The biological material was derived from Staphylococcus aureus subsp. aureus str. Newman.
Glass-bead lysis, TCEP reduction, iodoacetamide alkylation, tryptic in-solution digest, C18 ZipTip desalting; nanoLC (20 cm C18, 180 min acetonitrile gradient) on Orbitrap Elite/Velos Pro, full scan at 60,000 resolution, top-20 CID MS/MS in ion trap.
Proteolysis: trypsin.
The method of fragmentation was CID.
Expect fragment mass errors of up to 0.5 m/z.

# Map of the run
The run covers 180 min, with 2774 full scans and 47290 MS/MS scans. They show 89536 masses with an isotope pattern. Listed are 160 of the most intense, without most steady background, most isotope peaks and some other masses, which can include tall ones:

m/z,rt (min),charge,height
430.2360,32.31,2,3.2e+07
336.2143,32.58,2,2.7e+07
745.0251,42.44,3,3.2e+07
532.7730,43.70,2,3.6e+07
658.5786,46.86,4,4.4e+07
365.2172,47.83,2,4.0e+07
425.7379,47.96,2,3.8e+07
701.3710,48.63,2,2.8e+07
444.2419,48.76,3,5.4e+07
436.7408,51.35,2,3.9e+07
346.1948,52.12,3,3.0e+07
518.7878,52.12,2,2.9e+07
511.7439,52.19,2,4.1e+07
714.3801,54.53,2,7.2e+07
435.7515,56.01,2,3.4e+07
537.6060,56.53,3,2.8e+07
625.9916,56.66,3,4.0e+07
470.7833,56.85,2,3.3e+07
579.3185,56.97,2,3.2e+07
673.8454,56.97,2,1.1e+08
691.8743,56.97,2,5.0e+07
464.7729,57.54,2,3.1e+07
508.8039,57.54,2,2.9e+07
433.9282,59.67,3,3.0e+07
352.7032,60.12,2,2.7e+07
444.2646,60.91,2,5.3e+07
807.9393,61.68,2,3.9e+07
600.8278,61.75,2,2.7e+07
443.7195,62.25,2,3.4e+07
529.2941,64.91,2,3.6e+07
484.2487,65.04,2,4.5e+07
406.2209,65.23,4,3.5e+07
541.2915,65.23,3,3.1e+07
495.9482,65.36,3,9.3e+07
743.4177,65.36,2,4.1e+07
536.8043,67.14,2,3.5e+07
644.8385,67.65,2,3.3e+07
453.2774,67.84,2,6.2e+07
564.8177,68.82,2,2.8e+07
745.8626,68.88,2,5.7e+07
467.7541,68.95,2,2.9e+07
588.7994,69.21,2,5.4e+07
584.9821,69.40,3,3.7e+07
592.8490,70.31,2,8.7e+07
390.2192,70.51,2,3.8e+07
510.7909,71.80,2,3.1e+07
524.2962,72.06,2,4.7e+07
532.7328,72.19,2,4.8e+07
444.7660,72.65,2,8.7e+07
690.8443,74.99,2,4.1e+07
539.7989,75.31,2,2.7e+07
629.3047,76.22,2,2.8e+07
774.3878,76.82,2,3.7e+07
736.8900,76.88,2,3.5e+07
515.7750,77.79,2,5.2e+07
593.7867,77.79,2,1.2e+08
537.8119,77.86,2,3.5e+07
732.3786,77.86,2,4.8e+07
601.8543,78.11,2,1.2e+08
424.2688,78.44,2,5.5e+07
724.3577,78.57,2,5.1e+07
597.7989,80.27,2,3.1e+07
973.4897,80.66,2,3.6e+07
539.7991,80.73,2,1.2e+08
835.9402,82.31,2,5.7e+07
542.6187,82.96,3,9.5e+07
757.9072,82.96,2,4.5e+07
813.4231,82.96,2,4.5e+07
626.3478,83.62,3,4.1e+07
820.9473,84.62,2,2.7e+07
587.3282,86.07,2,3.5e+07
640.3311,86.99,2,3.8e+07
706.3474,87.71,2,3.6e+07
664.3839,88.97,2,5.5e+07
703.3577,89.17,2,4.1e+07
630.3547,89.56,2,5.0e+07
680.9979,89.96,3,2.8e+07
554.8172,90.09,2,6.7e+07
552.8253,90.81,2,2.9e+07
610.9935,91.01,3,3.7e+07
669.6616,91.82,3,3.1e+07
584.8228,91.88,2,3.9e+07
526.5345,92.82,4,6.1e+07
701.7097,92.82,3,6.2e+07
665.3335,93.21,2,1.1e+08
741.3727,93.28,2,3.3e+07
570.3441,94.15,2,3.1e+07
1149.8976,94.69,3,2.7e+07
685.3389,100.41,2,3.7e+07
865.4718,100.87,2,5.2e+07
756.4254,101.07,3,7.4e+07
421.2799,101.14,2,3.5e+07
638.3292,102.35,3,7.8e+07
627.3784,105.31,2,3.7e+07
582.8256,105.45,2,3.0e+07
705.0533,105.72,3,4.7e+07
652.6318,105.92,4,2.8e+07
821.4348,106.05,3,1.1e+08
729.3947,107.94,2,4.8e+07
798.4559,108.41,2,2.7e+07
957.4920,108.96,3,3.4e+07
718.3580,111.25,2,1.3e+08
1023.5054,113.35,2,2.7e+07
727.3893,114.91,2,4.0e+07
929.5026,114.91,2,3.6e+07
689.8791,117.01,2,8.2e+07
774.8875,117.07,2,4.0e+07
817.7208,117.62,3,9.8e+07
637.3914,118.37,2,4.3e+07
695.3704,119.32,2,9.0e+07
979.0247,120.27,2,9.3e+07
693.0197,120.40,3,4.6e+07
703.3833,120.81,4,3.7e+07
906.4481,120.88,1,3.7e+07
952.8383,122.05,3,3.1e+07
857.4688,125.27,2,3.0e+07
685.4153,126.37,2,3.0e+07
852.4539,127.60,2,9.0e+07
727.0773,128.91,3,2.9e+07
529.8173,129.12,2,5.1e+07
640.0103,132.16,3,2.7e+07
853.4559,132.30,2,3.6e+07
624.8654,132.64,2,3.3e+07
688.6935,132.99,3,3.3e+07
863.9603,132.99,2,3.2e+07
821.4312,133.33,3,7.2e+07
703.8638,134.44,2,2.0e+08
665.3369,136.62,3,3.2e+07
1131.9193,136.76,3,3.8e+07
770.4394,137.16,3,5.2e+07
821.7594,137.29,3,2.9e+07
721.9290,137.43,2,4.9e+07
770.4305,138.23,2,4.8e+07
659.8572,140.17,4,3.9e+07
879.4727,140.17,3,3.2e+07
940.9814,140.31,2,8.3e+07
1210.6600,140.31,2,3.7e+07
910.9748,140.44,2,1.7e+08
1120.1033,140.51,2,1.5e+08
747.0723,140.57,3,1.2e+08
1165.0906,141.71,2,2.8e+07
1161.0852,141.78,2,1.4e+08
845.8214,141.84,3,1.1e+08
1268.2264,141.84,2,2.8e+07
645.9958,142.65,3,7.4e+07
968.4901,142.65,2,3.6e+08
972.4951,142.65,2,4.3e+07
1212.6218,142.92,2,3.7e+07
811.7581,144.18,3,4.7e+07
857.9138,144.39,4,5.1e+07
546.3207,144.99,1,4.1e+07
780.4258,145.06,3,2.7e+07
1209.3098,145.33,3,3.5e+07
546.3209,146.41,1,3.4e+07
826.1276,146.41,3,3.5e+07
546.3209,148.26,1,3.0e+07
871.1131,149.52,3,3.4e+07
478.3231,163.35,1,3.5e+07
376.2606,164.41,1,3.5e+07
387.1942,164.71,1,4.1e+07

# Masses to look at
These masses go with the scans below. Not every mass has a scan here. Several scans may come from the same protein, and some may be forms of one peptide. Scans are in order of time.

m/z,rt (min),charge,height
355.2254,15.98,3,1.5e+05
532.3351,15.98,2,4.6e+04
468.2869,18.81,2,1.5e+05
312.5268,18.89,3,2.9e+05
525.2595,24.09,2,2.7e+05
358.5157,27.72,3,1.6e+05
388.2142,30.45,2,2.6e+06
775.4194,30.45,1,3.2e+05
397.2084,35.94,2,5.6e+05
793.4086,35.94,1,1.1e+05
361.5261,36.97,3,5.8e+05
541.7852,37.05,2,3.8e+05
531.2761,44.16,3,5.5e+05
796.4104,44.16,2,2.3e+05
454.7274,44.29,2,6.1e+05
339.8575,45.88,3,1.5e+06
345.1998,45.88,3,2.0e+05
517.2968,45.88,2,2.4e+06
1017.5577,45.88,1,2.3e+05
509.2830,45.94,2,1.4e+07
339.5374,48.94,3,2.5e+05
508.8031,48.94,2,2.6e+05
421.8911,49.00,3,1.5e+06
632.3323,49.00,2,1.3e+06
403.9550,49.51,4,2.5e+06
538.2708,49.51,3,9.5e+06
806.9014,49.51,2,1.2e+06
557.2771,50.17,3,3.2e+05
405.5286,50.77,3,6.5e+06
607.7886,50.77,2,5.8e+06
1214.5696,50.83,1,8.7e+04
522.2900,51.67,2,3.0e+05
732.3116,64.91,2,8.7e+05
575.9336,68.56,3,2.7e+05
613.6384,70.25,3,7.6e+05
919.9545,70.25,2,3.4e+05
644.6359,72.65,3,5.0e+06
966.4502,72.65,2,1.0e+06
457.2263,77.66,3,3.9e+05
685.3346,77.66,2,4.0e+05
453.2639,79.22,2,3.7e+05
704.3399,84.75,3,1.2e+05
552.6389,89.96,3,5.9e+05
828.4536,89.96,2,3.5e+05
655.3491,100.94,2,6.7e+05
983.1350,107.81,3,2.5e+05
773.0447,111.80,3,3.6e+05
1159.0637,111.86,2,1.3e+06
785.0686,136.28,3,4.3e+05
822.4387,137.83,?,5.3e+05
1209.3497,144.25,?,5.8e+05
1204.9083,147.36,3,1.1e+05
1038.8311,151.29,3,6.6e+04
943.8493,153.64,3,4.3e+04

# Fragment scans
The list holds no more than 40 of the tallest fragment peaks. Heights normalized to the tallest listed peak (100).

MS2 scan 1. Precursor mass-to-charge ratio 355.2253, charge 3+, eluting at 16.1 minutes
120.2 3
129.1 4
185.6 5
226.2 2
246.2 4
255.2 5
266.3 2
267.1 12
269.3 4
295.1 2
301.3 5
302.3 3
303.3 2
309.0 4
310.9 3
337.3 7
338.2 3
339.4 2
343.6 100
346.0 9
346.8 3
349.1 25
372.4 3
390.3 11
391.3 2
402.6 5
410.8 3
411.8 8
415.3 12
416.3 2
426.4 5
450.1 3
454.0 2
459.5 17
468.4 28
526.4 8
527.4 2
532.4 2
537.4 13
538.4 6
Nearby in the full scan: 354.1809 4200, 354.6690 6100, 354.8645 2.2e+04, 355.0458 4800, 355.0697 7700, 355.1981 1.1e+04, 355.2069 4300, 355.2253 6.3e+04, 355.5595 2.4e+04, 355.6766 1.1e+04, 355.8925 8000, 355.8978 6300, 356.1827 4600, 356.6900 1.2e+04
Annotated peaks: 372.4 [y3]; 255.2 [y4^2]; 411.8 [y7^2]; 468.4 [y8^2]; 426.4 [b4]; 537.4 [b5-H2O]; 459.5 [b8^2 or y8-H2O^2]; 538.4 [b5-H2O+i]
Ranked matches:
  KLALEHKPK	almost certain

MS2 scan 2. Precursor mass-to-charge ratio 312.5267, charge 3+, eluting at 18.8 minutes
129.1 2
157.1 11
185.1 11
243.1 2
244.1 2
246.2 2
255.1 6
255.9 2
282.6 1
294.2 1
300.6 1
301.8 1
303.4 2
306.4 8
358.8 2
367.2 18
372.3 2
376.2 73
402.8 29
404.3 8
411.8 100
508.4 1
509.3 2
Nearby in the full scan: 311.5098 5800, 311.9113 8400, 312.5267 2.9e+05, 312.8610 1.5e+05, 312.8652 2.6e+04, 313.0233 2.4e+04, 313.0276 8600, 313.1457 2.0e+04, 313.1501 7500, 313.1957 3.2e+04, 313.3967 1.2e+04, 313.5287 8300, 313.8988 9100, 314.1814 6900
Annotated peaks: 255.1 [y4^2]; 376.2 [y6^2]; 411.8 [y7^2]; 185.1 [b2]; 246.2 [y4-H2O^2]; 367.2 [y6-H2O^2]; 402.8 [y7-H2O^2]; 157.1 [a2]
Ranked matches:
  LALEHKPK	almost certain

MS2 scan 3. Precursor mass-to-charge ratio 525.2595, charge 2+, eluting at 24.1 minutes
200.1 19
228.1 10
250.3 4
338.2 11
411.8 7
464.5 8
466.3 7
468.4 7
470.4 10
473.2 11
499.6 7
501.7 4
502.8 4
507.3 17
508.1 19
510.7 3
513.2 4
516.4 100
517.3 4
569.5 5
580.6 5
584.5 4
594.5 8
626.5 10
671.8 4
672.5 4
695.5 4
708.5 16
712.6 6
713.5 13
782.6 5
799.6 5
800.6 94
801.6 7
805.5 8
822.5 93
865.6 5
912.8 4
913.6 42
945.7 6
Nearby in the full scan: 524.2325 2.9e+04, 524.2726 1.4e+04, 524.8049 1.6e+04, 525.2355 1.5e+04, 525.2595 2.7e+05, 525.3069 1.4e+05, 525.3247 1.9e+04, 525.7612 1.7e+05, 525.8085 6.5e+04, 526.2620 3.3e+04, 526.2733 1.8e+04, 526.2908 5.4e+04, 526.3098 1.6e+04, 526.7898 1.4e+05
Annotated peaks: 338.2 [y2]; 466.3 [y3]; 594.5 [y4]; 708.5 [y5]; 822.5 [y6]; 411.8 [y6^2]; 468.4 [y7^2]; 228.1 [b2]; 584.5 [b5]; 712.6 [b6]; 805.5 [y6-NH3]; 695.5 [b6-NH3]; 200.1 [a2]; 516.4 [parent-H2O^2]
Ranked matches:
  NINNQQYR	almost certain

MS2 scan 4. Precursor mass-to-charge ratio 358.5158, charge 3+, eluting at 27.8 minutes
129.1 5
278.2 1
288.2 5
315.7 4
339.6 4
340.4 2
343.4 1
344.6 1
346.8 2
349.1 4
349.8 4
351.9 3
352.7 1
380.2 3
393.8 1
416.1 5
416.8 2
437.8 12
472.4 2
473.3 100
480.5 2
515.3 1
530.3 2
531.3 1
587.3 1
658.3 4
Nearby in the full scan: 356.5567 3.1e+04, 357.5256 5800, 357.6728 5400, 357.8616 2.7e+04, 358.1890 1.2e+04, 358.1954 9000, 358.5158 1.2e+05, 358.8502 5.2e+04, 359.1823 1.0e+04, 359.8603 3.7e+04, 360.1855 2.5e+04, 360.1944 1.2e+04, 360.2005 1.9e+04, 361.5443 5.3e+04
Annotated peaks: 288.2 [y2]; 380.2 [y6^2]; 437.8 [y7^2]; 473.3 [y8^2]; 129.1 [b2]
Ranked matches:
  GAADAERDIR	almost certain

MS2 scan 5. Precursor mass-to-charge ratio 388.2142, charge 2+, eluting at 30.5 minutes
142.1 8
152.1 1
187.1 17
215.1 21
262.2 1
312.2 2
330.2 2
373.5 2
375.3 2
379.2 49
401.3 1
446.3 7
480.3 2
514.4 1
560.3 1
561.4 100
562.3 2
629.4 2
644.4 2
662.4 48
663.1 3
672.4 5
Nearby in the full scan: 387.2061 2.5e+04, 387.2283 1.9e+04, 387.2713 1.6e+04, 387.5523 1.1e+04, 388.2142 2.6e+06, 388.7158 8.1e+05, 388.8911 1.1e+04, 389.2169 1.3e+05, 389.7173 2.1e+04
Annotated peaks: 262.2 [y2]; 375.3 [y3]; 446.3 [y4]; 561.4 [y5]; 662.4 [y6]; 215.1 [b2]; 330.2 [b3]; 514.4 [b5]; 629.4 [b6]; 644.4 [y6-H2O]; 312.2 [b3-H2O]; 187.1 [a2]; 379.2 [parent-H2O^2]; 562.3 [y5+i]
Ranked matches:
  ITDAIDK	almost certain

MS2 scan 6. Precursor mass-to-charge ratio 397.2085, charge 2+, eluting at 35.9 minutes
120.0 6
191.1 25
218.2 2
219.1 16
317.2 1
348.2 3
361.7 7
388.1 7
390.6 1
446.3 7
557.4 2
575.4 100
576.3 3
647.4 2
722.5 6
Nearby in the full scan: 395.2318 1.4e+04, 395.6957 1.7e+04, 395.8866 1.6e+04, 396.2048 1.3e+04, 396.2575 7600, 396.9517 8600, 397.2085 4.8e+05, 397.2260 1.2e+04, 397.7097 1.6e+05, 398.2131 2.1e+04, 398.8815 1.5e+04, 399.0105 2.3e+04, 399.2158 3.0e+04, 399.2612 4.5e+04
Annotated peaks: 218.2 [y2]; 317.2 [y3]; 446.3 [y4]; 575.4 [y5]; 722.5 [y6]; 361.7 [y6^2]; 219.1 [b2]; 348.2 [b3]; 576.3 [b5]; 647.4 [b6]; 557.4 [y5-H2O]; 191.1 [a2]; 388.1 [parent-H2O^2]; 120.0 [imm. F]
Ranked matches:
  AFEEVAK	almost certain

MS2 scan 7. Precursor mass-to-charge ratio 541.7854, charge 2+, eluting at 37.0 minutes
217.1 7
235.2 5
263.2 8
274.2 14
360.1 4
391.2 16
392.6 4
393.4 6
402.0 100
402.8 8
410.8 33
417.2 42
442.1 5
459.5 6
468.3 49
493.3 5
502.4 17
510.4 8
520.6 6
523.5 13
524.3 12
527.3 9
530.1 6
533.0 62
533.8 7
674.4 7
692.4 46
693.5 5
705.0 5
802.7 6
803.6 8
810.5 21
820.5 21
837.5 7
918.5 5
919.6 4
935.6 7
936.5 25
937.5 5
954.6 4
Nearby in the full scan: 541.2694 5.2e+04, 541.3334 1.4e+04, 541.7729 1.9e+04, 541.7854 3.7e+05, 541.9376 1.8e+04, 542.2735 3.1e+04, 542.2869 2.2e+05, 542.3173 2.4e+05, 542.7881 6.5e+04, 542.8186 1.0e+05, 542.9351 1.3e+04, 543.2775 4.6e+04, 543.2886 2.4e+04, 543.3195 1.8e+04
Annotated peaks: 417.2 [y4]; 692.4 [y6]; 820.5 [y7]; 410.8 [y7^2]; 935.6 [y8]; 468.3 [y8^2]; 263.2 [b2]; 391.2 [b3]; 837.5 [b7]; 936.5 [b8]; 674.4 [y6-H2O]; 235.2 [a2]; 510.4 [a4]; 533.0 [parent-H2O^2]; 693.5 [y6+i]; 937.5 [b8+i]
Ranked matches:
  FDQFKGNVK	almost certain

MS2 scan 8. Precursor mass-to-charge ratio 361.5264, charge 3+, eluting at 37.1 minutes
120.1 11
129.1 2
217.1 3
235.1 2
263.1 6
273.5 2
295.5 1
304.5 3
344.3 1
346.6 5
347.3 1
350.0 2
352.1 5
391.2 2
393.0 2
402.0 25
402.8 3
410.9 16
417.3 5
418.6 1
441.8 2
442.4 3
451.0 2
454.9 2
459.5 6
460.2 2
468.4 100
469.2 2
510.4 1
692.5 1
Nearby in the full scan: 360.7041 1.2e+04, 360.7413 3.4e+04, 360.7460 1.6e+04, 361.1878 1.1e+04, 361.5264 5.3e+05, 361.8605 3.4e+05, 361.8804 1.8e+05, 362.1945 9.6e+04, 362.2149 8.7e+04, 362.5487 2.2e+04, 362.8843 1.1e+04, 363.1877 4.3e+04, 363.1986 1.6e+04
Same neutral mass as scan 7, at another charge and at about the same time. Recurring here: that scan's b2, y4 and y8^2.
Annotated peaks: 417.3 [y4]; 346.6 [y6^2]; 468.4 [y8^2]; 263.1 [b2]; 235.1 [a2]; 402.0 [y7-H2O^2 or y7-NH3^2]; 120.1 [imm. F]
Ranked matches:
  FDQFKGNVK	almost certain

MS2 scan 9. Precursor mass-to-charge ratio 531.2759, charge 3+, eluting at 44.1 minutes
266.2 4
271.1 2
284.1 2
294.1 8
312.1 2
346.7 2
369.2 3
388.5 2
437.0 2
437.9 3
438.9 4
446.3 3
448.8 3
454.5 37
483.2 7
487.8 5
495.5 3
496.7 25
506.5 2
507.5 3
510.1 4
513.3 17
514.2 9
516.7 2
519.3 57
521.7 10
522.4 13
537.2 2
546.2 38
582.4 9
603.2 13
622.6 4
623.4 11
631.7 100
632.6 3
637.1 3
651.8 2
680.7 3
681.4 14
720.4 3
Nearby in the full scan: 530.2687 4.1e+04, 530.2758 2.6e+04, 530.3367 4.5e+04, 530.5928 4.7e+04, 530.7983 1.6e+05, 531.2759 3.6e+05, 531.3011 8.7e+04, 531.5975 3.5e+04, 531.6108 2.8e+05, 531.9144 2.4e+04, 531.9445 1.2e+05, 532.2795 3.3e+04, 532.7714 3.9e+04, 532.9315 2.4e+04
Annotated peaks: 284.1 [y2]; 446.3 [y7^2]; 496.7 [y8^2]; 546.2 [y9^2]; 603.2 [y10^2]; 631.7 [y11^2]; 681.4 [y12^2]; 454.5 [y12^3]; 266.2 [y2-H2O]; 483.2 [b5-H2O]; 582.4 [b6-H2O]
Ranked matches:
  ETVGNVTDNK(+8)ELEK(+8)	almost certain

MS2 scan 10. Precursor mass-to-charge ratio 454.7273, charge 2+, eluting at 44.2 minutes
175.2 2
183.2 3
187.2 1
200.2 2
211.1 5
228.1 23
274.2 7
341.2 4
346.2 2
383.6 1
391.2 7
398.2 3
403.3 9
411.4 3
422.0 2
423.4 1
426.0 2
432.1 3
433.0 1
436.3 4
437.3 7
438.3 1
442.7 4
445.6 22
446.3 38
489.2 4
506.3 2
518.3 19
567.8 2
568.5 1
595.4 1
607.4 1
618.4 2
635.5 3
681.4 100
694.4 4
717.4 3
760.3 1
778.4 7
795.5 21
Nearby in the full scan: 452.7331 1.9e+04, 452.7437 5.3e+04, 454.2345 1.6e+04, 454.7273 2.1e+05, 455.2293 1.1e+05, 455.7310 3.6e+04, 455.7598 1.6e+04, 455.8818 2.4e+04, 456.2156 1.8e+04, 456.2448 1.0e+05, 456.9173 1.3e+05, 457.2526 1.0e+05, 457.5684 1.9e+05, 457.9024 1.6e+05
Annotated peaks: 175.2 [y1]; 274.2 [y2]; 403.3 [y3]; 518.3 [y4]; 681.4 [y5]; 341.2 [y5^2]; 795.5 [y6]; 398.2 [y6^2]; 228.1 [b2]; 391.2 [b3]; 506.3 [b4]; 635.5 [b5]; 778.4 [y6-NH3]; 211.1 [b2-NH3]; 489.2 [b4-NH3]; 717.4 [b6-NH3]; 445.6 [parent-H2O^2]
Ranked matches:
  INYDEVR	almost certain

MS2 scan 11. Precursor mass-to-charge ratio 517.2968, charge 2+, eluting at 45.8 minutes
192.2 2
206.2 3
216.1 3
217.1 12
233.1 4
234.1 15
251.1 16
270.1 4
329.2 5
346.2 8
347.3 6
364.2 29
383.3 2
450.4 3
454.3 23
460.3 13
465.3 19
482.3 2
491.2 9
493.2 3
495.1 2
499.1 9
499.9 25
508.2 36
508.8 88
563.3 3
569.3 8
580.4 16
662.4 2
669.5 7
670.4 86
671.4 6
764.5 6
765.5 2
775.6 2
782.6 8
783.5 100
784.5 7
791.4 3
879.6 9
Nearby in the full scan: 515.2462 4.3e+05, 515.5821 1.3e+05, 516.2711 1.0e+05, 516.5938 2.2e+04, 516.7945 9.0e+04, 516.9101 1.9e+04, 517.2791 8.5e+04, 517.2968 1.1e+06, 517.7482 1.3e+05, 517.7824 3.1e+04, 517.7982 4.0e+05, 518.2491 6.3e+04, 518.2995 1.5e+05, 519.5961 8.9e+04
Annotated peaks: 270.1 [y2]; 383.3 [y3]; 454.3 [y4]; 569.3 [y5]; 670.4 [y6]; 783.5 [y7]; 460.3 [y8^2]; 251.1 [b2]; 364.2 [b3]; 465.3 [b4]; 580.4 [b5]; 764.5 [b7]; 879.6 [b8]; 233.1 [b2-H2O]; 234.1 [b2-NH3]; 346.2 [b3-H2O]; 563.3 [b5-NH3]; 508.2 [parent-H2O^2]; 671.4 [y6+i]; 784.5 [y7+i]
Ranked matches:
  NK(+8)ITDAIDK(+8)	almost certain

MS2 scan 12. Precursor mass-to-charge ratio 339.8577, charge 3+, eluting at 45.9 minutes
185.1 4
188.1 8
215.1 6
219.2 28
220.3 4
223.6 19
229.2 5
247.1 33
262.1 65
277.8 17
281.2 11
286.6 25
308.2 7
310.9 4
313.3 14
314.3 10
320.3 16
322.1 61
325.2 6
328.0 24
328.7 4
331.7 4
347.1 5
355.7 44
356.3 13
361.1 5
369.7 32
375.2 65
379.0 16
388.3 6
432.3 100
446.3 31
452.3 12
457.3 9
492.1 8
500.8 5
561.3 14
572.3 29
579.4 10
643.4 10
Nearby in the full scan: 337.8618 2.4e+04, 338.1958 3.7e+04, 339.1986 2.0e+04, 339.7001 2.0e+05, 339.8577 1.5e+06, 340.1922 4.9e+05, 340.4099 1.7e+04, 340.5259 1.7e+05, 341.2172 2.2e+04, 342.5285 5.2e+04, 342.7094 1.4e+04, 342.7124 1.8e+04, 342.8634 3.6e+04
Relative to scan 5, this peptide measures about 242.14 Da heavier. The peaks in common include that scan's y2, y3, y4 and y5. Moved by the same mass: scan 5's b2 to 457.3 (b4 here), b3 to 572.3 (b5 here).
Annotated peaks: 262.1 [y2]; 375.2 [y3]; 446.3 [y4]; 223.6 [y4^2]; 561.3 [y5]; 281.2 [y5^2]; 331.7 [y6^2]; 388.3 [y7^2]; 452.3 [y8^2]; 356.3 [b3]; 457.3 [b4]; 229.2 [b4^2]; 572.3 [b5]; 286.6 [b5^2]; 643.4 [b6]; 322.1 [b6^2]; 379.0 [b7^2]; 277.8 [b5-H2O^2]; 313.3 [b6-H2O^2]; 369.7 [b7-H2O^2]
Ranked matches:
  NKITDAIDK	almost certain

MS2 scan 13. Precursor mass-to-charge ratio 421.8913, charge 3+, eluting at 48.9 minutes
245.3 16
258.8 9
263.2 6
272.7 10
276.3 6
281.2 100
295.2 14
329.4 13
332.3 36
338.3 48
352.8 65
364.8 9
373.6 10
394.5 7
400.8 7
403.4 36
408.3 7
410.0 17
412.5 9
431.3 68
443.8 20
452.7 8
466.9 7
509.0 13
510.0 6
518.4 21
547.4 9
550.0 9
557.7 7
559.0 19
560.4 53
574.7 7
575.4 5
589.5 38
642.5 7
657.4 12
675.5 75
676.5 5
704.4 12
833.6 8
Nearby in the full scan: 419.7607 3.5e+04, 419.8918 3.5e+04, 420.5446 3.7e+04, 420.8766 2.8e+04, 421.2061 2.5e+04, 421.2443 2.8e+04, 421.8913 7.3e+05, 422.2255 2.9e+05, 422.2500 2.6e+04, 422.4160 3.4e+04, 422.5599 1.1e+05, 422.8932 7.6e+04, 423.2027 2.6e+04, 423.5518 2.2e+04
Annotated peaks: 332.3 [y3]; 431.3 [y4]; 560.4 [y5]; 675.5 [y6]; 338.3 [y6^2]; 559.0 [y10^2]; 276.3 [b2]; 518.4 [b4]; 589.5 [b5]; 295.2 [b5^2]; 704.4 [b6]; 352.8 [b6^2]; 833.6 [b7]; 466.9 [b8^2]; 657.4 [y6-H2O]; 329.4 [y6-H2O^2]; 364.8 [y7-H2O^2]; 550.0 [y10-H2O^2]; 408.3 [b7-H2O^2]; 676.5 [y6+i]
Ranked matches:
  FKEIADEVNAK	almost certain

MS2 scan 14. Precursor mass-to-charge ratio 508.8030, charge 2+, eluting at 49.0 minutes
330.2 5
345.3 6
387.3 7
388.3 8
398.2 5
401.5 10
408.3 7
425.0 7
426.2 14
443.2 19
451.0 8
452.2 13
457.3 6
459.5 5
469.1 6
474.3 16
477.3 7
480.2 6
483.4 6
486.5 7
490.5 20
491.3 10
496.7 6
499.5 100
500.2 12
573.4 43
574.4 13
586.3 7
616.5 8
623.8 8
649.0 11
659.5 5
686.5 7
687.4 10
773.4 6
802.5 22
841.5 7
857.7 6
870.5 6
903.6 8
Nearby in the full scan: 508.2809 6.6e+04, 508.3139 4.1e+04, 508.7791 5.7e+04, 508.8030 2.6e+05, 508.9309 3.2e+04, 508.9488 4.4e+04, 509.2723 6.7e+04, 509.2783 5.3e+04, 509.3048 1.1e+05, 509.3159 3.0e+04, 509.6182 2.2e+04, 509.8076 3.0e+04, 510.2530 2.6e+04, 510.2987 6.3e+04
Relative to scan 5, the neutral mass is about 241.18 Da heavier. Recurring here: that scan's b3. Shifted by that mass: scan 5's b6 to 870.5 (b8 here), y3 to 616.5 (y5 here), y4 to 687.4 (y6 here), y5 to 802.5 (y7 here), y6 to 903.6 (y8 here).
Annotated peaks: 388.3 [y3]; 616.5 [y5]; 687.4 [y6]; 802.5 [y7]; 903.6 [y8]; 452.2 [y8^2]; 330.2 [b3]; 870.5 [b8]; 499.5 [parent-H2O^2]
Ranked matches:
  ITDAIDKLK	almost certain

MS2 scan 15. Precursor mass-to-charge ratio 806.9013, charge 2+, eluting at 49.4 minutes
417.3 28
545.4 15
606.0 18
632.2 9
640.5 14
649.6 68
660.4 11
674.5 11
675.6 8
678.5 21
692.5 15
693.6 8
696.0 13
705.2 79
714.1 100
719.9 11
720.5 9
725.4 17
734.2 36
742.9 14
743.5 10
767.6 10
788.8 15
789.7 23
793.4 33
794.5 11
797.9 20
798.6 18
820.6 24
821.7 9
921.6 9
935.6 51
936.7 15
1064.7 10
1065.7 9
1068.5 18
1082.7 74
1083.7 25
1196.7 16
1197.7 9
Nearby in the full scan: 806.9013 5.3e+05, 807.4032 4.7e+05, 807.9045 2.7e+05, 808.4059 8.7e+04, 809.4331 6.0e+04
Against scan 7, the neutral mass is about 530.23 Da heavier. The peaks in common include that scan's y4, y6, y7 and y8. Shifted by that mass: scan 7's b2 to 793.4 (b7 here), b3 to 921.6 (b8 here).
Annotated peaks: 417.3 [y4]; 545.4 [y5]; 692.5 [y6]; 820.6 [y7]; 935.6 [y8]; 1082.7 [y9]; 606.0 [y10^2]; 649.6 [y11^2]; 714.1 [y12^2]; 678.5 [b6]; 793.4 [b7]; 921.6 [b8]; 1068.5 [b9]; 1196.7 [b10]; 734.2 [b13^2]; 674.5 [y6-H2O]; 1064.7 [y9-H2O]; 705.2 [y12-H2O^2]; 660.4 [b6-H2O]; 797.9 [parent-H2O^2]; 693.6 [y6+i]; 794.5 [b7+i]; 821.7 [y7+i]; 936.7 [y8+i]; 1083.7 [y9+i]; 1197.7 [b10+i]
Ranked matches:
  ADESKFDQFKGNVK	almost certain

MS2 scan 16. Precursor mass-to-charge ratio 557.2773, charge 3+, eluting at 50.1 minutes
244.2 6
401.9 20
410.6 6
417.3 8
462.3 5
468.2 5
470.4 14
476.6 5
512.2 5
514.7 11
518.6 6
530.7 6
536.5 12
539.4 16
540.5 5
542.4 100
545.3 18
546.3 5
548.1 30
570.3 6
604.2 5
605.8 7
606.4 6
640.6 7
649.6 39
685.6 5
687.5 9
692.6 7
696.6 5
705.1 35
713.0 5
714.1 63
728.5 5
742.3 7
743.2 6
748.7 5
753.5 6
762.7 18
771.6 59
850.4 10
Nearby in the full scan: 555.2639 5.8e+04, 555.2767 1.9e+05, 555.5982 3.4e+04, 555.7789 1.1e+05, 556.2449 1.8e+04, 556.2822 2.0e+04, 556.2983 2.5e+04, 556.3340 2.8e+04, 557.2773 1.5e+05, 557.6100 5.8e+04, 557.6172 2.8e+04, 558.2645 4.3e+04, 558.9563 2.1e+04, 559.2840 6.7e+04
Relative to scan 15, this peptide measures about 57.02 Da heavier. The peaks in common include that scan's y4, y5, y6, y10^2, y11^2 and y12^2. Shifted by that mass: scan 15's b7 to 850.4.
Annotated peaks: 417.3 [y4]; 545.3 [y5]; 692.6 [y6]; 468.2 [y8^2]; 605.8 [y10^2]; 649.6 [y11^2]; 714.1 [y12^2]; 771.6 [y13^2]; 514.7 [y13^3]; 244.2 [b2]; 850.4 [b7]; 713.0 [b12^2]; 705.1 [y12-H2O^2]; 570.3 [b5-H2O]; 762.7 [b13^2 or y13-H2O^2]; 546.3 [y5+i]
Ranked matches:
  (cam)-ADESKFDQFKGNVK	highly likely

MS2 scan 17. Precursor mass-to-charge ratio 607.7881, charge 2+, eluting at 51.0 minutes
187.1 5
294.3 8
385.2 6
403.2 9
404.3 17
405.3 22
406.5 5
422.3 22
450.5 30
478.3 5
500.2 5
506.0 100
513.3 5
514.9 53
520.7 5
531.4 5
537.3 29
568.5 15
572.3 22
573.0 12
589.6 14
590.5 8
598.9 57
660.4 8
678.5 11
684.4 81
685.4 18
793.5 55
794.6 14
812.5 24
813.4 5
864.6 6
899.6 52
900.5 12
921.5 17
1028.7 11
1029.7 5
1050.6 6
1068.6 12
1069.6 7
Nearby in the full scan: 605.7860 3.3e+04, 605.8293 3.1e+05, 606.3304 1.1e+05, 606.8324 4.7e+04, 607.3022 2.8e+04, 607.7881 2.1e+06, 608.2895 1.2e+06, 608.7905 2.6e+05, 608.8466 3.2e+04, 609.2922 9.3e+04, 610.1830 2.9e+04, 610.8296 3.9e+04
Against scan 15, the neutral mass is about 398.23 Da lighter. Shared peaks include scan 15's b6, b7, b8 and b9. Shifted by that mass, divided by the ion's charge: scan 15's y6 to 294.3 (y2 here), y7 to 422.3 (y3 here), y8 to 537.3 (y4 here), y9 to 684.4 (y5 here), y11^2 to 450.5 (y7^2 here).
Annotated peaks: 294.3 [y2]; 422.3 [y3]; 537.3 [y4]; 684.4 [y5]; 812.5 [y6]; 899.6 [y7]; 450.5 [y7^2]; 1028.7 [y8]; 514.9 [y8^2]; 572.3 [y9^2]; 187.1 [b2]; 403.2 [b4]; 531.4 [b5]; 678.5 [b6]; 793.5 [b7]; 921.5 [b8]; 1068.6 [b9]; 404.3 [y3-H2O]; 405.3 [y3-NH3]; 506.0 [y8-H2O^2]; 385.2 [b4-H2O]; 513.3 [b5-H2O]; 660.4 [b6-H2O]; 1050.6 [b9-H2O]; 598.9 [parent-H2O^2]; 685.4 [y5+i]; 794.6 [b7+i]; 813.4 [y6+i]; 900.5 [y7+i]; 1029.7 [y8+i]; 1069.6 [b9+i]
Ranked matches:
  ADESKFDQFK	almost certain

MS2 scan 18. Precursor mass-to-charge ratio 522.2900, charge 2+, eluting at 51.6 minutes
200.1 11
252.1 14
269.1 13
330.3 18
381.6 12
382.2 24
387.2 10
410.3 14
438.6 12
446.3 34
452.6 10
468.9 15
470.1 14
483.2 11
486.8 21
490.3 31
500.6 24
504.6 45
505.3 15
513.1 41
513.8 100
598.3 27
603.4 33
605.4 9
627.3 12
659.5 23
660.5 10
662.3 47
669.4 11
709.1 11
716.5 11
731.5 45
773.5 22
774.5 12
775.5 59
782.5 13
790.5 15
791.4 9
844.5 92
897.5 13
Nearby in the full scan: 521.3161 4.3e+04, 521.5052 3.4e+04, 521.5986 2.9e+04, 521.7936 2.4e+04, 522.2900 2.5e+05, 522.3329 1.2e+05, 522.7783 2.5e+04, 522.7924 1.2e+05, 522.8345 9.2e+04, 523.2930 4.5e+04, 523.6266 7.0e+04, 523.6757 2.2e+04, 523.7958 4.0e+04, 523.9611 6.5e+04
Relative to scan 12, this peptide measures about 26.01 Da heavier. Shared peaks include scan 12's y4. Shifted by that mass: that scan's b3 to 382.2, b4 to 483.2, b5 to 598.3, b6 to 669.4.
Annotated peaks: 446.3 [y4]; 662.3 [y6]; 775.5 [y7]; 269.1 [b2]; 382.2 [b3]; 483.2 [b4]; 598.3 [b5]; 669.4 [b6]; 782.5 [b7]; 897.5 [b8]; 252.1 [b2-NH3]; 513.1 [parent-H2O^2]
Ranked matches:
  (+26)-NKITDAIDK	more likely than not

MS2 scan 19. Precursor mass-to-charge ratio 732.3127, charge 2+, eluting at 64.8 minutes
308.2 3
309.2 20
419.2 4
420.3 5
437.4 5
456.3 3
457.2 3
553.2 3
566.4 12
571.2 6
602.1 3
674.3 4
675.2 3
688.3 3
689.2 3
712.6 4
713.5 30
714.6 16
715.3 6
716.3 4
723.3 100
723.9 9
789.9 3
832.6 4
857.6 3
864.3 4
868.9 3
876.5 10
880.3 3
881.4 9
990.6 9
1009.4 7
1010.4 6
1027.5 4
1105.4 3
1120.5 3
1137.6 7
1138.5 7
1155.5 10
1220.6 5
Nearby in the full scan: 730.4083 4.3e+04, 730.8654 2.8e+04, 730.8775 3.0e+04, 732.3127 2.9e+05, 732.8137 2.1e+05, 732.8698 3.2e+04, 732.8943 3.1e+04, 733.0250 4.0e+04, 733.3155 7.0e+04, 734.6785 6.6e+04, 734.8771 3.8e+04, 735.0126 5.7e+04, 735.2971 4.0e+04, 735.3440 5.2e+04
Annotated peaks: 309.2 [y3]; 437.4 [y4]; 566.4 [y5]; 713.5 [y6]; 876.5 [y7]; 990.6 [y8]; 1220.6 [y10]; 1027.5 [b8]; 1155.5 [b9]; 420.3 [y4-NH3]; 456.3 [b4-H2O]; 571.2 [b5-NH3]; 881.4 [b7-NH3]; 1009.4 [b8-H2O]; 1137.6 [b9-H2O]; 723.3 [parent-H2O^2]; 714.6 [y6+i]
Ranked matches:
  QDDDNYFEQPGK(+8)	almost certain

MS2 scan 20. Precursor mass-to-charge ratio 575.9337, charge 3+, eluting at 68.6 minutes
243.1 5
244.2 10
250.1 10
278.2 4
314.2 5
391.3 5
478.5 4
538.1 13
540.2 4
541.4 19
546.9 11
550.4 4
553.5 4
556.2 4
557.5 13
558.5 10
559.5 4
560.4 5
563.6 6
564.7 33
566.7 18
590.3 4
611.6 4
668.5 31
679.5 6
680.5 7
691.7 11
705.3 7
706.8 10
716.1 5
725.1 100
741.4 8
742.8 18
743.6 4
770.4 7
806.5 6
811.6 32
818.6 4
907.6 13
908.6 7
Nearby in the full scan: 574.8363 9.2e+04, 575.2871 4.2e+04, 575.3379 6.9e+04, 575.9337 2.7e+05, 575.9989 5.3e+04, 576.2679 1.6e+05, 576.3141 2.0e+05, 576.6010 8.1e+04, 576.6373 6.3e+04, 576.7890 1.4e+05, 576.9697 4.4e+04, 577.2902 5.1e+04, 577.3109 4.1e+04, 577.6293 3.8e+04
Annotated peaks: 314.2 [y2]; 590.3 [y4]; 705.3 [y5]; 818.6 [y6]; 478.5 [y7^2]; 546.9 [y8^2]; 611.6 [y9^2]; 668.5 [y10^2]; 725.1 [y11^2]; 806.5 [y12^2]; 278.2 [b2]; 391.3 [b3]; 706.8 [b11^2]; 250.1 [a2]; 538.1 [y12^3 or y8-H2O^2]
Ranked matches:
  NYLNEHHIDFEER(+10)	almost certain

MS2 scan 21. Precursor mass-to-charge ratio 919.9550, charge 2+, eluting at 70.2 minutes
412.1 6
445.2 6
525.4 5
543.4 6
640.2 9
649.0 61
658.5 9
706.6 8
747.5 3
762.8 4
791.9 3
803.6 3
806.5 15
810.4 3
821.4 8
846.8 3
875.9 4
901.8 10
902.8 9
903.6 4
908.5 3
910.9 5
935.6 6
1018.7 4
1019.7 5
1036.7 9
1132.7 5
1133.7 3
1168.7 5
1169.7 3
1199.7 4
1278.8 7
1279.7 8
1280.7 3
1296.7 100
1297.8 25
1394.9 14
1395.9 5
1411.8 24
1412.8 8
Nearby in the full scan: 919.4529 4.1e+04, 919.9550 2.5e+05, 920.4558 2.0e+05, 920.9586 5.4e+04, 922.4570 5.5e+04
Annotated peaks: 445.2 [y4]; 658.5 [y6]; 935.6 [y8]; 1036.7 [y9]; 1199.7 [y10]; 1296.7 [y11]; 649.0 [y11^2]; 1411.8 [y12]; 706.6 [y12^2]; 806.5 [y14^2]; 543.4 [b6]; 1394.9 [b13]; 1019.7 [y9-NH3]; 1278.8 [y11-H2O]; 1279.7 [y11-NH3]; 640.2 [y11-H2O^2]; 525.4 [b6-H2O]; 1280.7 [y11-NH3+i]; 1297.8 [y11+i]; 1395.9 [b13+i]; 1412.8 [y12+i]
Ranked matches:
  GGISIDPYTNYGRPNSK	almost certain

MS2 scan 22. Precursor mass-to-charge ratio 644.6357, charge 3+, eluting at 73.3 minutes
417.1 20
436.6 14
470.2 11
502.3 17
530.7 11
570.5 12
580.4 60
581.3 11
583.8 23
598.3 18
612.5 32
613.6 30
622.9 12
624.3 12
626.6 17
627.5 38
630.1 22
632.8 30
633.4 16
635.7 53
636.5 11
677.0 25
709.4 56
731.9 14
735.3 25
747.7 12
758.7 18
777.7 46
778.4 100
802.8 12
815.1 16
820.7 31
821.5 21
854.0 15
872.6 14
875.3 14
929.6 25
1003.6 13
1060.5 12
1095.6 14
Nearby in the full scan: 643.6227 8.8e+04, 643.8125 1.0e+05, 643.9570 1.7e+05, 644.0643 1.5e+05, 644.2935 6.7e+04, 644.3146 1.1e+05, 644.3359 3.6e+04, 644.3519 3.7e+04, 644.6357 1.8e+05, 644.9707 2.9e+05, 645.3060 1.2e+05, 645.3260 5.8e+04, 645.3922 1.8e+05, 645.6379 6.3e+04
Annotated peaks: 417.1 [y3]; 580.4 [y4]; 709.4 [y5]; 872.6 [y6]; 929.6 [y7]; 632.8 [y10^2]; 731.9 [y12^2]; 854.0 [y14^2]; 470.2 [b4]; 1003.6 [b9]; 502.3 [b9^2]; 1060.5 [b10]; 530.7 [b10^2]; 612.5 [b11^2]; 677.0 [b12^2]; 758.7 [b13^2]; 581.3 [y4+i]
Ranked matches:
  KPPFPTDGYGYEYNQR	almost certain

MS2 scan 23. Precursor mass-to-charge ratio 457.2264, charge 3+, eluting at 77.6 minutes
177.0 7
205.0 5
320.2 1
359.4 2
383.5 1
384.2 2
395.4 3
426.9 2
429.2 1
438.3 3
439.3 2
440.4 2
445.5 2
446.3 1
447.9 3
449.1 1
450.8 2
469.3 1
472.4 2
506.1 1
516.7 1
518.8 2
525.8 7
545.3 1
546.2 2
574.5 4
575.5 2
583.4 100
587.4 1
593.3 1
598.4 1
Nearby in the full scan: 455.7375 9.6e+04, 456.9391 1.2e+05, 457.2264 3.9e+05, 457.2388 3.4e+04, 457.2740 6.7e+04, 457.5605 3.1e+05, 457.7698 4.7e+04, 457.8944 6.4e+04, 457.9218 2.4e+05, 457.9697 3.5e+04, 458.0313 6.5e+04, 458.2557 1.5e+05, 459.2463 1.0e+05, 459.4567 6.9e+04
Annotated peaks: 525.8 [y9^2]; 583.4 [y10^2]; 438.3 [y11^3]; 205.0 [b2]; 177.0 [a2]
Ranked matches:
  GFDEKAFEEVAK	highly likely

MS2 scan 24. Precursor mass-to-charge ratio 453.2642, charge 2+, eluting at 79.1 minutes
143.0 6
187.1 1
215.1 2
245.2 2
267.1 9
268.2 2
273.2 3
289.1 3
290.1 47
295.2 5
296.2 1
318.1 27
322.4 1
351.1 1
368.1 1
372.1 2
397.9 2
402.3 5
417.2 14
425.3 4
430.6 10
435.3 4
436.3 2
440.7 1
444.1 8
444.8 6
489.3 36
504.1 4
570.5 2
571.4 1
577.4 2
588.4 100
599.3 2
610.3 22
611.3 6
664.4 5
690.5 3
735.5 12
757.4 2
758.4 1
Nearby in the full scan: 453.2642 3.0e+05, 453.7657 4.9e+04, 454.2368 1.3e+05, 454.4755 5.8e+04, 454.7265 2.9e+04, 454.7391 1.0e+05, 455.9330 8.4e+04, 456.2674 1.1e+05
Annotated peaks: 289.1 [y2]; 402.3 [y3]; 489.3 [y4]; 245.2 [y4^2]; 588.4 [y5]; 735.5 [y6]; 318.1 [b2]; 417.2 [b3]; 599.3 [b5-H2O]; 143.0 [a1]; 290.1 [a2]; 444.1 [parent-H2O^2]
Ranked matches:
  (cam)-LFVSLNR	highly likely

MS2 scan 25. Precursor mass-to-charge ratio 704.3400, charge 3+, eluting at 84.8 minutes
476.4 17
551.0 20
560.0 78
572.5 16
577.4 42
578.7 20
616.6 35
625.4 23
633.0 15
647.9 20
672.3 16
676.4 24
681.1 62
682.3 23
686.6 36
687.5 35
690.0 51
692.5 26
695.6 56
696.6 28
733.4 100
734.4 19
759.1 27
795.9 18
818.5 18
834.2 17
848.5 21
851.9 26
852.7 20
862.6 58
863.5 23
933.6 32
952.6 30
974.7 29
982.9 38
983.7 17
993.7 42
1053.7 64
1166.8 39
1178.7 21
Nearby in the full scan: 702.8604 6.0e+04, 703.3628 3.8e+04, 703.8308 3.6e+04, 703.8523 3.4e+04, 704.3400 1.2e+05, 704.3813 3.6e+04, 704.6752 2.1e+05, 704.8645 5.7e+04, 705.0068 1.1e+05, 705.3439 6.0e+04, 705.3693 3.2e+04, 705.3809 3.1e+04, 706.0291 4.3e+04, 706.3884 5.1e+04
Annotated peaks: 476.4 [y4]; 577.4 [y5]; 733.4 [y7]; 993.7 [y9]; 1178.7 [y11]; 560.0 [b10^2]; 690.0 [b12^2]; 818.5 [b15^2]; 982.9 [b18^2]; 551.0 [b10-H2O^2]; 681.1 [b12-H2O^2]; 759.1 [b14-H2O^2]; 616.6 [b11-H2O^2 or y12-H2O^2]; 625.4 [y12^2 or b11^2]; 862.6 [y8 or b7]; 933.6 [b8 or b17^2]; 734.4 [y7+i]
Ranked matches:
  ERIFTNTANAMEGVTDDVK	almost certain

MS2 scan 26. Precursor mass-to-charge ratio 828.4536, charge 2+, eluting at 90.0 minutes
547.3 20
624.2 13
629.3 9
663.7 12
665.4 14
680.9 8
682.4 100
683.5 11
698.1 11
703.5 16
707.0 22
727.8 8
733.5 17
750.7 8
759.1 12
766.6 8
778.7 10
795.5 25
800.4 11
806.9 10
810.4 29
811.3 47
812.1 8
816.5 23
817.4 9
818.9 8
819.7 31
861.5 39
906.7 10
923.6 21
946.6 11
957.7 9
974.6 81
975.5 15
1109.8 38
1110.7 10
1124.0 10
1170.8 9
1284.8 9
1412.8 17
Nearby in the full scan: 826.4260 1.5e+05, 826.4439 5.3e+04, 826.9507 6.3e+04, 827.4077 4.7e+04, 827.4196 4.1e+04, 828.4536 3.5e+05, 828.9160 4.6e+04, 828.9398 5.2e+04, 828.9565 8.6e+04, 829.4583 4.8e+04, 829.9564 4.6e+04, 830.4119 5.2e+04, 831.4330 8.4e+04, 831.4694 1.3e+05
Annotated peaks: 682.4 [y6]; 795.5 [y7]; 923.6 [y8]; 1109.8 [y9]; 624.2 [y10^2]; 680.9 [y11^2]; 759.1 [y13^2]; 547.3 [b5]; 733.5 [b6]; 861.5 [b7]; 974.6 [b8]; 1170.8 [b10]; 1284.8 [b11]; 1412.8 [b12]; 707.0 [b12^2]; 665.4 [y6-NH3]; 946.6 [a8]; 819.7 [parent-H2O^2]; 683.5 [y6+i]; 975.5 [b8+i]; 1110.7 [y9+i]
Ranked matches:
  (+26)-LGVNHWQIPVNQPK	highly likely

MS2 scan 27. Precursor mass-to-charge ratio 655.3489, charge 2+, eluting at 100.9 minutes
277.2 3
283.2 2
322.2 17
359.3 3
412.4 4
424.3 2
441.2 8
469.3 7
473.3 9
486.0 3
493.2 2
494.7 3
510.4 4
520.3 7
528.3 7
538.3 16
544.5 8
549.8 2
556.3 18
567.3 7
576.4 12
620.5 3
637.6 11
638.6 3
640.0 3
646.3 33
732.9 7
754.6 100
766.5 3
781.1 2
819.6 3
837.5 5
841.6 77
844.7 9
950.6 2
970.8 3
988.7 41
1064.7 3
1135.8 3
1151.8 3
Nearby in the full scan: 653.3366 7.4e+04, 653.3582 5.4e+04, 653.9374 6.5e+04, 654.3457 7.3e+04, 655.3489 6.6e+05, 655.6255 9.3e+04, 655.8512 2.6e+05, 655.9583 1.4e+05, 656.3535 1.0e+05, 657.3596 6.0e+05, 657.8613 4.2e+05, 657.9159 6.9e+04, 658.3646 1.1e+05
Annotated peaks: 359.3 [y3]; 473.3 [y4]; 544.5 [y5]; 754.6 [y7]; 841.6 [y8]; 988.7 [y9]; 1151.8 [y10]; 576.4 [y10^2]; 322.2 [b3]; 469.3 [b4]; 556.3 [b5]; 766.5 [b7]; 837.5 [b8]; 1064.7 [b10]; 538.3 [b5-H2O]; 819.6 [b8-H2O]; 441.2 [a4]; 528.3 [a5]; 646.3 [parent-H2O^2]
Ranked matches:
  TGYFSPLANLAR	almost certain

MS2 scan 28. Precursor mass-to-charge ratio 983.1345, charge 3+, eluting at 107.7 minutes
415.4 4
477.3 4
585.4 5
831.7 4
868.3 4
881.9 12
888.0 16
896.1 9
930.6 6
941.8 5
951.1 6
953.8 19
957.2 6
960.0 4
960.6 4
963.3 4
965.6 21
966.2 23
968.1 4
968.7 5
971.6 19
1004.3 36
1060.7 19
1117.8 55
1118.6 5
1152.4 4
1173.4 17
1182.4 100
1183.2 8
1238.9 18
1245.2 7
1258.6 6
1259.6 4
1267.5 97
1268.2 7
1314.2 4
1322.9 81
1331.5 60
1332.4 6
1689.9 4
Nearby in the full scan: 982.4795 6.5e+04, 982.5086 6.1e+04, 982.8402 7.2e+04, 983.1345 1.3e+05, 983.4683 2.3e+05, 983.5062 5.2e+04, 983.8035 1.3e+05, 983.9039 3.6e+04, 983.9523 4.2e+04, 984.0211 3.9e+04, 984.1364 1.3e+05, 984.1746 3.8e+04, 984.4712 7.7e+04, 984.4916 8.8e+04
Annotated peaks: 477.3 [y4]; 831.7 [y15^2]; 896.1 [y16^2]; 953.8 [y17^2]; 1004.3 [y18^2]; 1060.7 [y19^2]; 1117.8 [y20^2]; 1182.4 [y21^2]; 1238.9 [y22^2]; 1267.5 [y23^2]; 1331.5 [y24^2]; 888.0 [y24^3]; 930.6 [y25^3]; 415.4 [b3]; 585.4 [b5]; 957.2 [b17^2]; 1322.9 [b24^2]; 881.9 [y24-H2O^3]; 1314.2 [b24-H2O^2]; 1173.4 [y21-H2O^2 or y21-NH3^2]
Ranked matches:
  (cam)-TQQGIENLTDEEAAEIIATDRDSSQR	less likely

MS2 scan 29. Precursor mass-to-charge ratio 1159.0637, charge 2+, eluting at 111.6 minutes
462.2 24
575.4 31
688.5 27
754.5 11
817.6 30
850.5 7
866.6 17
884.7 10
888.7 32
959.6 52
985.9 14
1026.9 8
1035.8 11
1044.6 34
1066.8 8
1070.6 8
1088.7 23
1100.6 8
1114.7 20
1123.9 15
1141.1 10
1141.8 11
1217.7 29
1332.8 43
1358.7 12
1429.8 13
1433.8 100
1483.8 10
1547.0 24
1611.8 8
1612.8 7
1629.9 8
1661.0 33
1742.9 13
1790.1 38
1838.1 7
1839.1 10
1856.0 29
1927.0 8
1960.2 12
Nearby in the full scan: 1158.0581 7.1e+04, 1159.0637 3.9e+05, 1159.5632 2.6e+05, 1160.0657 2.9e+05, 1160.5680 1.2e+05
Annotated peaks: 462.2 [y4]; 575.4 [y5]; 688.5 [y6]; 817.6 [y7]; 888.7 [y8]; 959.6 [y9]; 1088.7 [y10]; 1217.7 [y11]; 1332.8 [y12]; 1433.8 [y13]; 1547.0 [y14]; 1661.0 [y15]; 1790.1 [y16]; 1960.2 [y18]; 1044.6 [y19^2]; 884.7 [b8]; 985.9 [b9]; 1100.6 [b10]; 1358.7 [b12]; 1429.8 [b13]; 1629.9 [b15]; 1742.9 [b16]; 1856.0 [b17]; 1927.0 [b18]; 1070.6 [y10-H2O]; 1035.8 [y19-H2O^2]; 754.5 [b7-NH3]; 866.6 [b8-H2O]; 1483.8 [b14-NH3]; 1611.8 [b15-H2O]; 1838.1 [b17-H2O]; 1839.1 [b17-NH3]
Ranked matches:
  TQQGIENLTDEEAAEIIATDR	almost certain

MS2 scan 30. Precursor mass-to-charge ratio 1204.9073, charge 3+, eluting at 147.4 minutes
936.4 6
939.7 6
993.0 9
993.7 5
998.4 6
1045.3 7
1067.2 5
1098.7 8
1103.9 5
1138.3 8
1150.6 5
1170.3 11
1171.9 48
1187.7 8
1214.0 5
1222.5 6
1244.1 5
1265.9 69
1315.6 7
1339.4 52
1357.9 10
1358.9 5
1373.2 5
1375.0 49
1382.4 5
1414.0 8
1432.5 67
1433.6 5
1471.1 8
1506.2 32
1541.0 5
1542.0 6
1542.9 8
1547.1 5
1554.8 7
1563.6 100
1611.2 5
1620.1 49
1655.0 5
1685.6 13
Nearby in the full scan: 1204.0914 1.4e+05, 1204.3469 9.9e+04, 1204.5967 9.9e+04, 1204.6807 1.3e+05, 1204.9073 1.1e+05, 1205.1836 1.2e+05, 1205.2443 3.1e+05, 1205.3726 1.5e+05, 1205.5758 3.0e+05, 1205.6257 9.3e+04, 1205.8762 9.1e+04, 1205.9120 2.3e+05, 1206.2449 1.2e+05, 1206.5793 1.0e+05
Annotated peaks: 993.0 [y17^2]; 1171.9 [y20^2]; 1222.5 [y21^2]; 1339.4 [y23^2]; 1375.0 [y24^2]; 1432.5 [y25^2]; 1506.2 [y26^2]; 1563.6 [y27^2]; 1620.1 [y28^2]; 1685.6 [y29^2]; 1170.3 [b10]; 1265.9 [y22^2 or b22^2]
Ranked matches:
  NEMIDFDAFSTPFILLNGNPMYHVDLDEINK	highly likely

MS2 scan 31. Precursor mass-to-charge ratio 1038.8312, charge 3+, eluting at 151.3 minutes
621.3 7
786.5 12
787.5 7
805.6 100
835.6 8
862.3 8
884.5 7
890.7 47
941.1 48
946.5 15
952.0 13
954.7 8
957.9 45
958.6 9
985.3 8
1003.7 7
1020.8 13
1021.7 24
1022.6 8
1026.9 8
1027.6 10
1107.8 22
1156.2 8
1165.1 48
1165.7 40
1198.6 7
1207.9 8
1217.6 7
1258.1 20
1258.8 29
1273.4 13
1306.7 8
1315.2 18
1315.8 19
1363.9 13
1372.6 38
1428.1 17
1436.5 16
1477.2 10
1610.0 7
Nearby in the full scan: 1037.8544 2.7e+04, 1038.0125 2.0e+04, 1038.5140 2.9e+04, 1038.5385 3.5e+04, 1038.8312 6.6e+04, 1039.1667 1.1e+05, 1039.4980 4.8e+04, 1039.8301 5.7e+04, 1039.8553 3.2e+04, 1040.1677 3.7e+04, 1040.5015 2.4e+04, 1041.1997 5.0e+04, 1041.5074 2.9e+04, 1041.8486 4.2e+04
Annotated peaks: 621.3 [y5]; 835.6 [y7]; 1610.0 [y14]; 805.6 [y14^2]; 862.3 [y15^2]; 890.7 [y16^2]; 941.1 [y17^2]; 1107.8 [y19^2]; 1165.1 [y20^2]; 1258.1 [y21^2]; 1315.2 [y22^2]; 1372.6 [y23^2]; 1436.5 [y24^2]; 957.9 [y24^3]; 786.5 [b6]; 1026.9 [b17^2]; 1156.2 [y20-H2O^2]; 884.5 [b7-NH3]; 1217.6 [b9-NH3]; 787.5 [b6+i]
Ranked matches:
  (cam)-DAQNNWDFWTGLPEALHQVTILMSDR	more likely than not

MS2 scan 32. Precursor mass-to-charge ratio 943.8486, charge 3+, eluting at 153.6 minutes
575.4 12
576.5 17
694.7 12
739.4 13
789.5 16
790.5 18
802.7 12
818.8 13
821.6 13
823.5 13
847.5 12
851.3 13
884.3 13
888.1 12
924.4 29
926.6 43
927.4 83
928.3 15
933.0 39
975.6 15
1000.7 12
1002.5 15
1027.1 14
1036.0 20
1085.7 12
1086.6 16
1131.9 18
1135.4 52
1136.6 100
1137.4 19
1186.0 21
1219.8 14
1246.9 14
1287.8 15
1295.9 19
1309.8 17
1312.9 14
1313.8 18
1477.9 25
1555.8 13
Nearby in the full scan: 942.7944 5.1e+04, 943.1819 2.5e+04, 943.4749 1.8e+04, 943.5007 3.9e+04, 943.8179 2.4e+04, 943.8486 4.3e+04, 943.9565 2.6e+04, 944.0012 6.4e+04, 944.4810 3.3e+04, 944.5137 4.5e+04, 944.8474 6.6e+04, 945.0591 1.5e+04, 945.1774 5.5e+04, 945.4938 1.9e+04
Annotated peaks: none
Ranked matches: none found

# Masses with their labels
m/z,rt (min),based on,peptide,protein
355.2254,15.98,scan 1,KLALEHKPK,glyA
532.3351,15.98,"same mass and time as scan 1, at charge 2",KLALEHKPK,glyA
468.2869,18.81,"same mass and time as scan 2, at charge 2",LALEHKPK,glyA
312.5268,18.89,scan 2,LALEHKPK,glyA
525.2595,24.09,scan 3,NINNQQYR,nrdH
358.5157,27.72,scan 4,GAADAERDIR,katA
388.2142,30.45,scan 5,ITDAIDK,SAV1625
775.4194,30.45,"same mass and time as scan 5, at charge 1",ITDAIDK,SAV1625
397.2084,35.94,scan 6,AFEEVAK,glyA
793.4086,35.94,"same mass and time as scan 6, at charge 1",AFEEVAK,glyA
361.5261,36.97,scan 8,FDQFKGNVK,SAV1625
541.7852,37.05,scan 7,FDQFKGNVK,SAV1625
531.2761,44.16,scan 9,ETVGNVTDNK(+8)ELEK(+8),SAV1625
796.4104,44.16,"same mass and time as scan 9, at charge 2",ETVGNVTDNK(+8)ELEK(+8),SAV1625
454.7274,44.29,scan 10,INYDEVR,glyA
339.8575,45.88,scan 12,NKITDAIDK,SAV1625
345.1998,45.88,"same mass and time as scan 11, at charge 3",NK(+8)ITDAIDK(+8),SAV1625
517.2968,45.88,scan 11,NK(+8)ITDAIDK(+8),SAV1625
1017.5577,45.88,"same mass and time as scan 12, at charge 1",NKITDAIDK,SAV1625
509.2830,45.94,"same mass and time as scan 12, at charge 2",NKITDAIDK,SAV1625
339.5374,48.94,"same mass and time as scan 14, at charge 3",ITDAIDKLK,SAV1625
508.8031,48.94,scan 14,ITDAIDKLK,SAV1625
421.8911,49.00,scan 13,FKEIADEVNAK,glyA
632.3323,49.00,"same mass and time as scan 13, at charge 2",FKEIADEVNAK,glyA
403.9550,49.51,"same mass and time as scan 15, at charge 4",ADESKFDQFKGNVK,SAV1625
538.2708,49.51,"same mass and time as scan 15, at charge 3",ADESKFDQFKGNVK,SAV1625
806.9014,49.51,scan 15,ADESKFDQFKGNVK,SAV1625
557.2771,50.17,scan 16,(cam)-ADESKFDQFKGNVK,SAV1625
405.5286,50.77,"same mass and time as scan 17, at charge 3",ADESKFDQFK,SAV1625
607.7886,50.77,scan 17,ADESKFDQFK,SAV1625
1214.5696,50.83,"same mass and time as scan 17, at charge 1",ADESKFDQFK,SAV1625
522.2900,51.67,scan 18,(+26)-NKITDAIDK (uncertain),"SAV1625, if the peptide is right"
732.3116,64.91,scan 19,QDDDNYFEQPGK(+8),katA (or a close relative)
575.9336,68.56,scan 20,NYLNEHHIDFEER(+10),nrdH
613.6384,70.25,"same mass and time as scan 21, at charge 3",GGISIDPYTNYGRPNSK,queF
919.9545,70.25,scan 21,GGISIDPYTNYGRPNSK,queF
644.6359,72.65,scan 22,KPPFPTDGYGYEYNQR,katA (or a close relative)
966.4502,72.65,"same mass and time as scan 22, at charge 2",KPPFPTDGYGYEYNQR,katA (or a close relative)
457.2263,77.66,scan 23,GFDEKAFEEVAK,glyA
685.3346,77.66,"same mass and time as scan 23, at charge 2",GFDEKAFEEVAK,glyA
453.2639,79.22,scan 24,(cam)-LFVSLNR,katA (or a close relative)
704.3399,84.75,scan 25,ERIFTNTANAMEGVTDDVK,katA
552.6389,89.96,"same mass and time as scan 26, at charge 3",(+26)-LGVNHWQIPVNQPK,katA (or a close relative)
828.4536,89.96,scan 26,(+26)-LGVNHWQIPVNQPK,katA (or a close relative)
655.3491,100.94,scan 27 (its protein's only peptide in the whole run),TGYFSPLANLAR,MazG nucleotide pyrophosphohydrolase (A0A0H3KGI2) (rests on one peptide)
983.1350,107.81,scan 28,(cam)-TQQGIENLTDEEAAEIIATDRDSSQR (only a guess),"katA, if the peptide is right"
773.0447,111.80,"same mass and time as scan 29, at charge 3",TQQGIENLTDEEAAEIIATDR,katA
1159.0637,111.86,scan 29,TQQGIENLTDEEAAEIIATDR,katA
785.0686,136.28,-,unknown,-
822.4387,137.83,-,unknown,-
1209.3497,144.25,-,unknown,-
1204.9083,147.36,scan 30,NEMIDFDAFSTPFILLNGNPMYHVDLDEINK,nrdH
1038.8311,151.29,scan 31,(cam)-DAQNNWDFWTGLPEALHQVTILMSDR (uncertain),"katA (or a close relative), if the peptide is right"
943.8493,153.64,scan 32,unknown,-

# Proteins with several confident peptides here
- Scans 1, 2, 6, 10, 13 and 23: 6 peptides of Serine hydroxymethyltransferase (glyA, A6QIV7). These scans cover residues 150-165, 183-193 and 368-379 of its 412 residues.
- Scans 3, 20 and 30: 3 peptides of Redoxin faimily protein NrdH (nrdH, A0A0H3KC34). These scans cover residues 20-71 of its 77 residues.
- Scans 4, 19, 22, 24, 25, 26 and 29: 7 peptides of Catalase (katA, Q99UE2). These scans cover residues 102-111, 141-147, 219-239, 347-360, 405-432 and 443-461 of its 505 residues. 4 of the peptides could also come from a close relative. Scans 28 and 31 may belong here too.
- Scans 5, 7, 8, 9, 11, 12, 14, 15, 16 and 17: 7 peptides of UPF0337 protein SAV1625 (SAV1625, Q99TM4). These scans cover residues 2-29 and 49-59 of its 60 residues. Scan 18 may belong here too.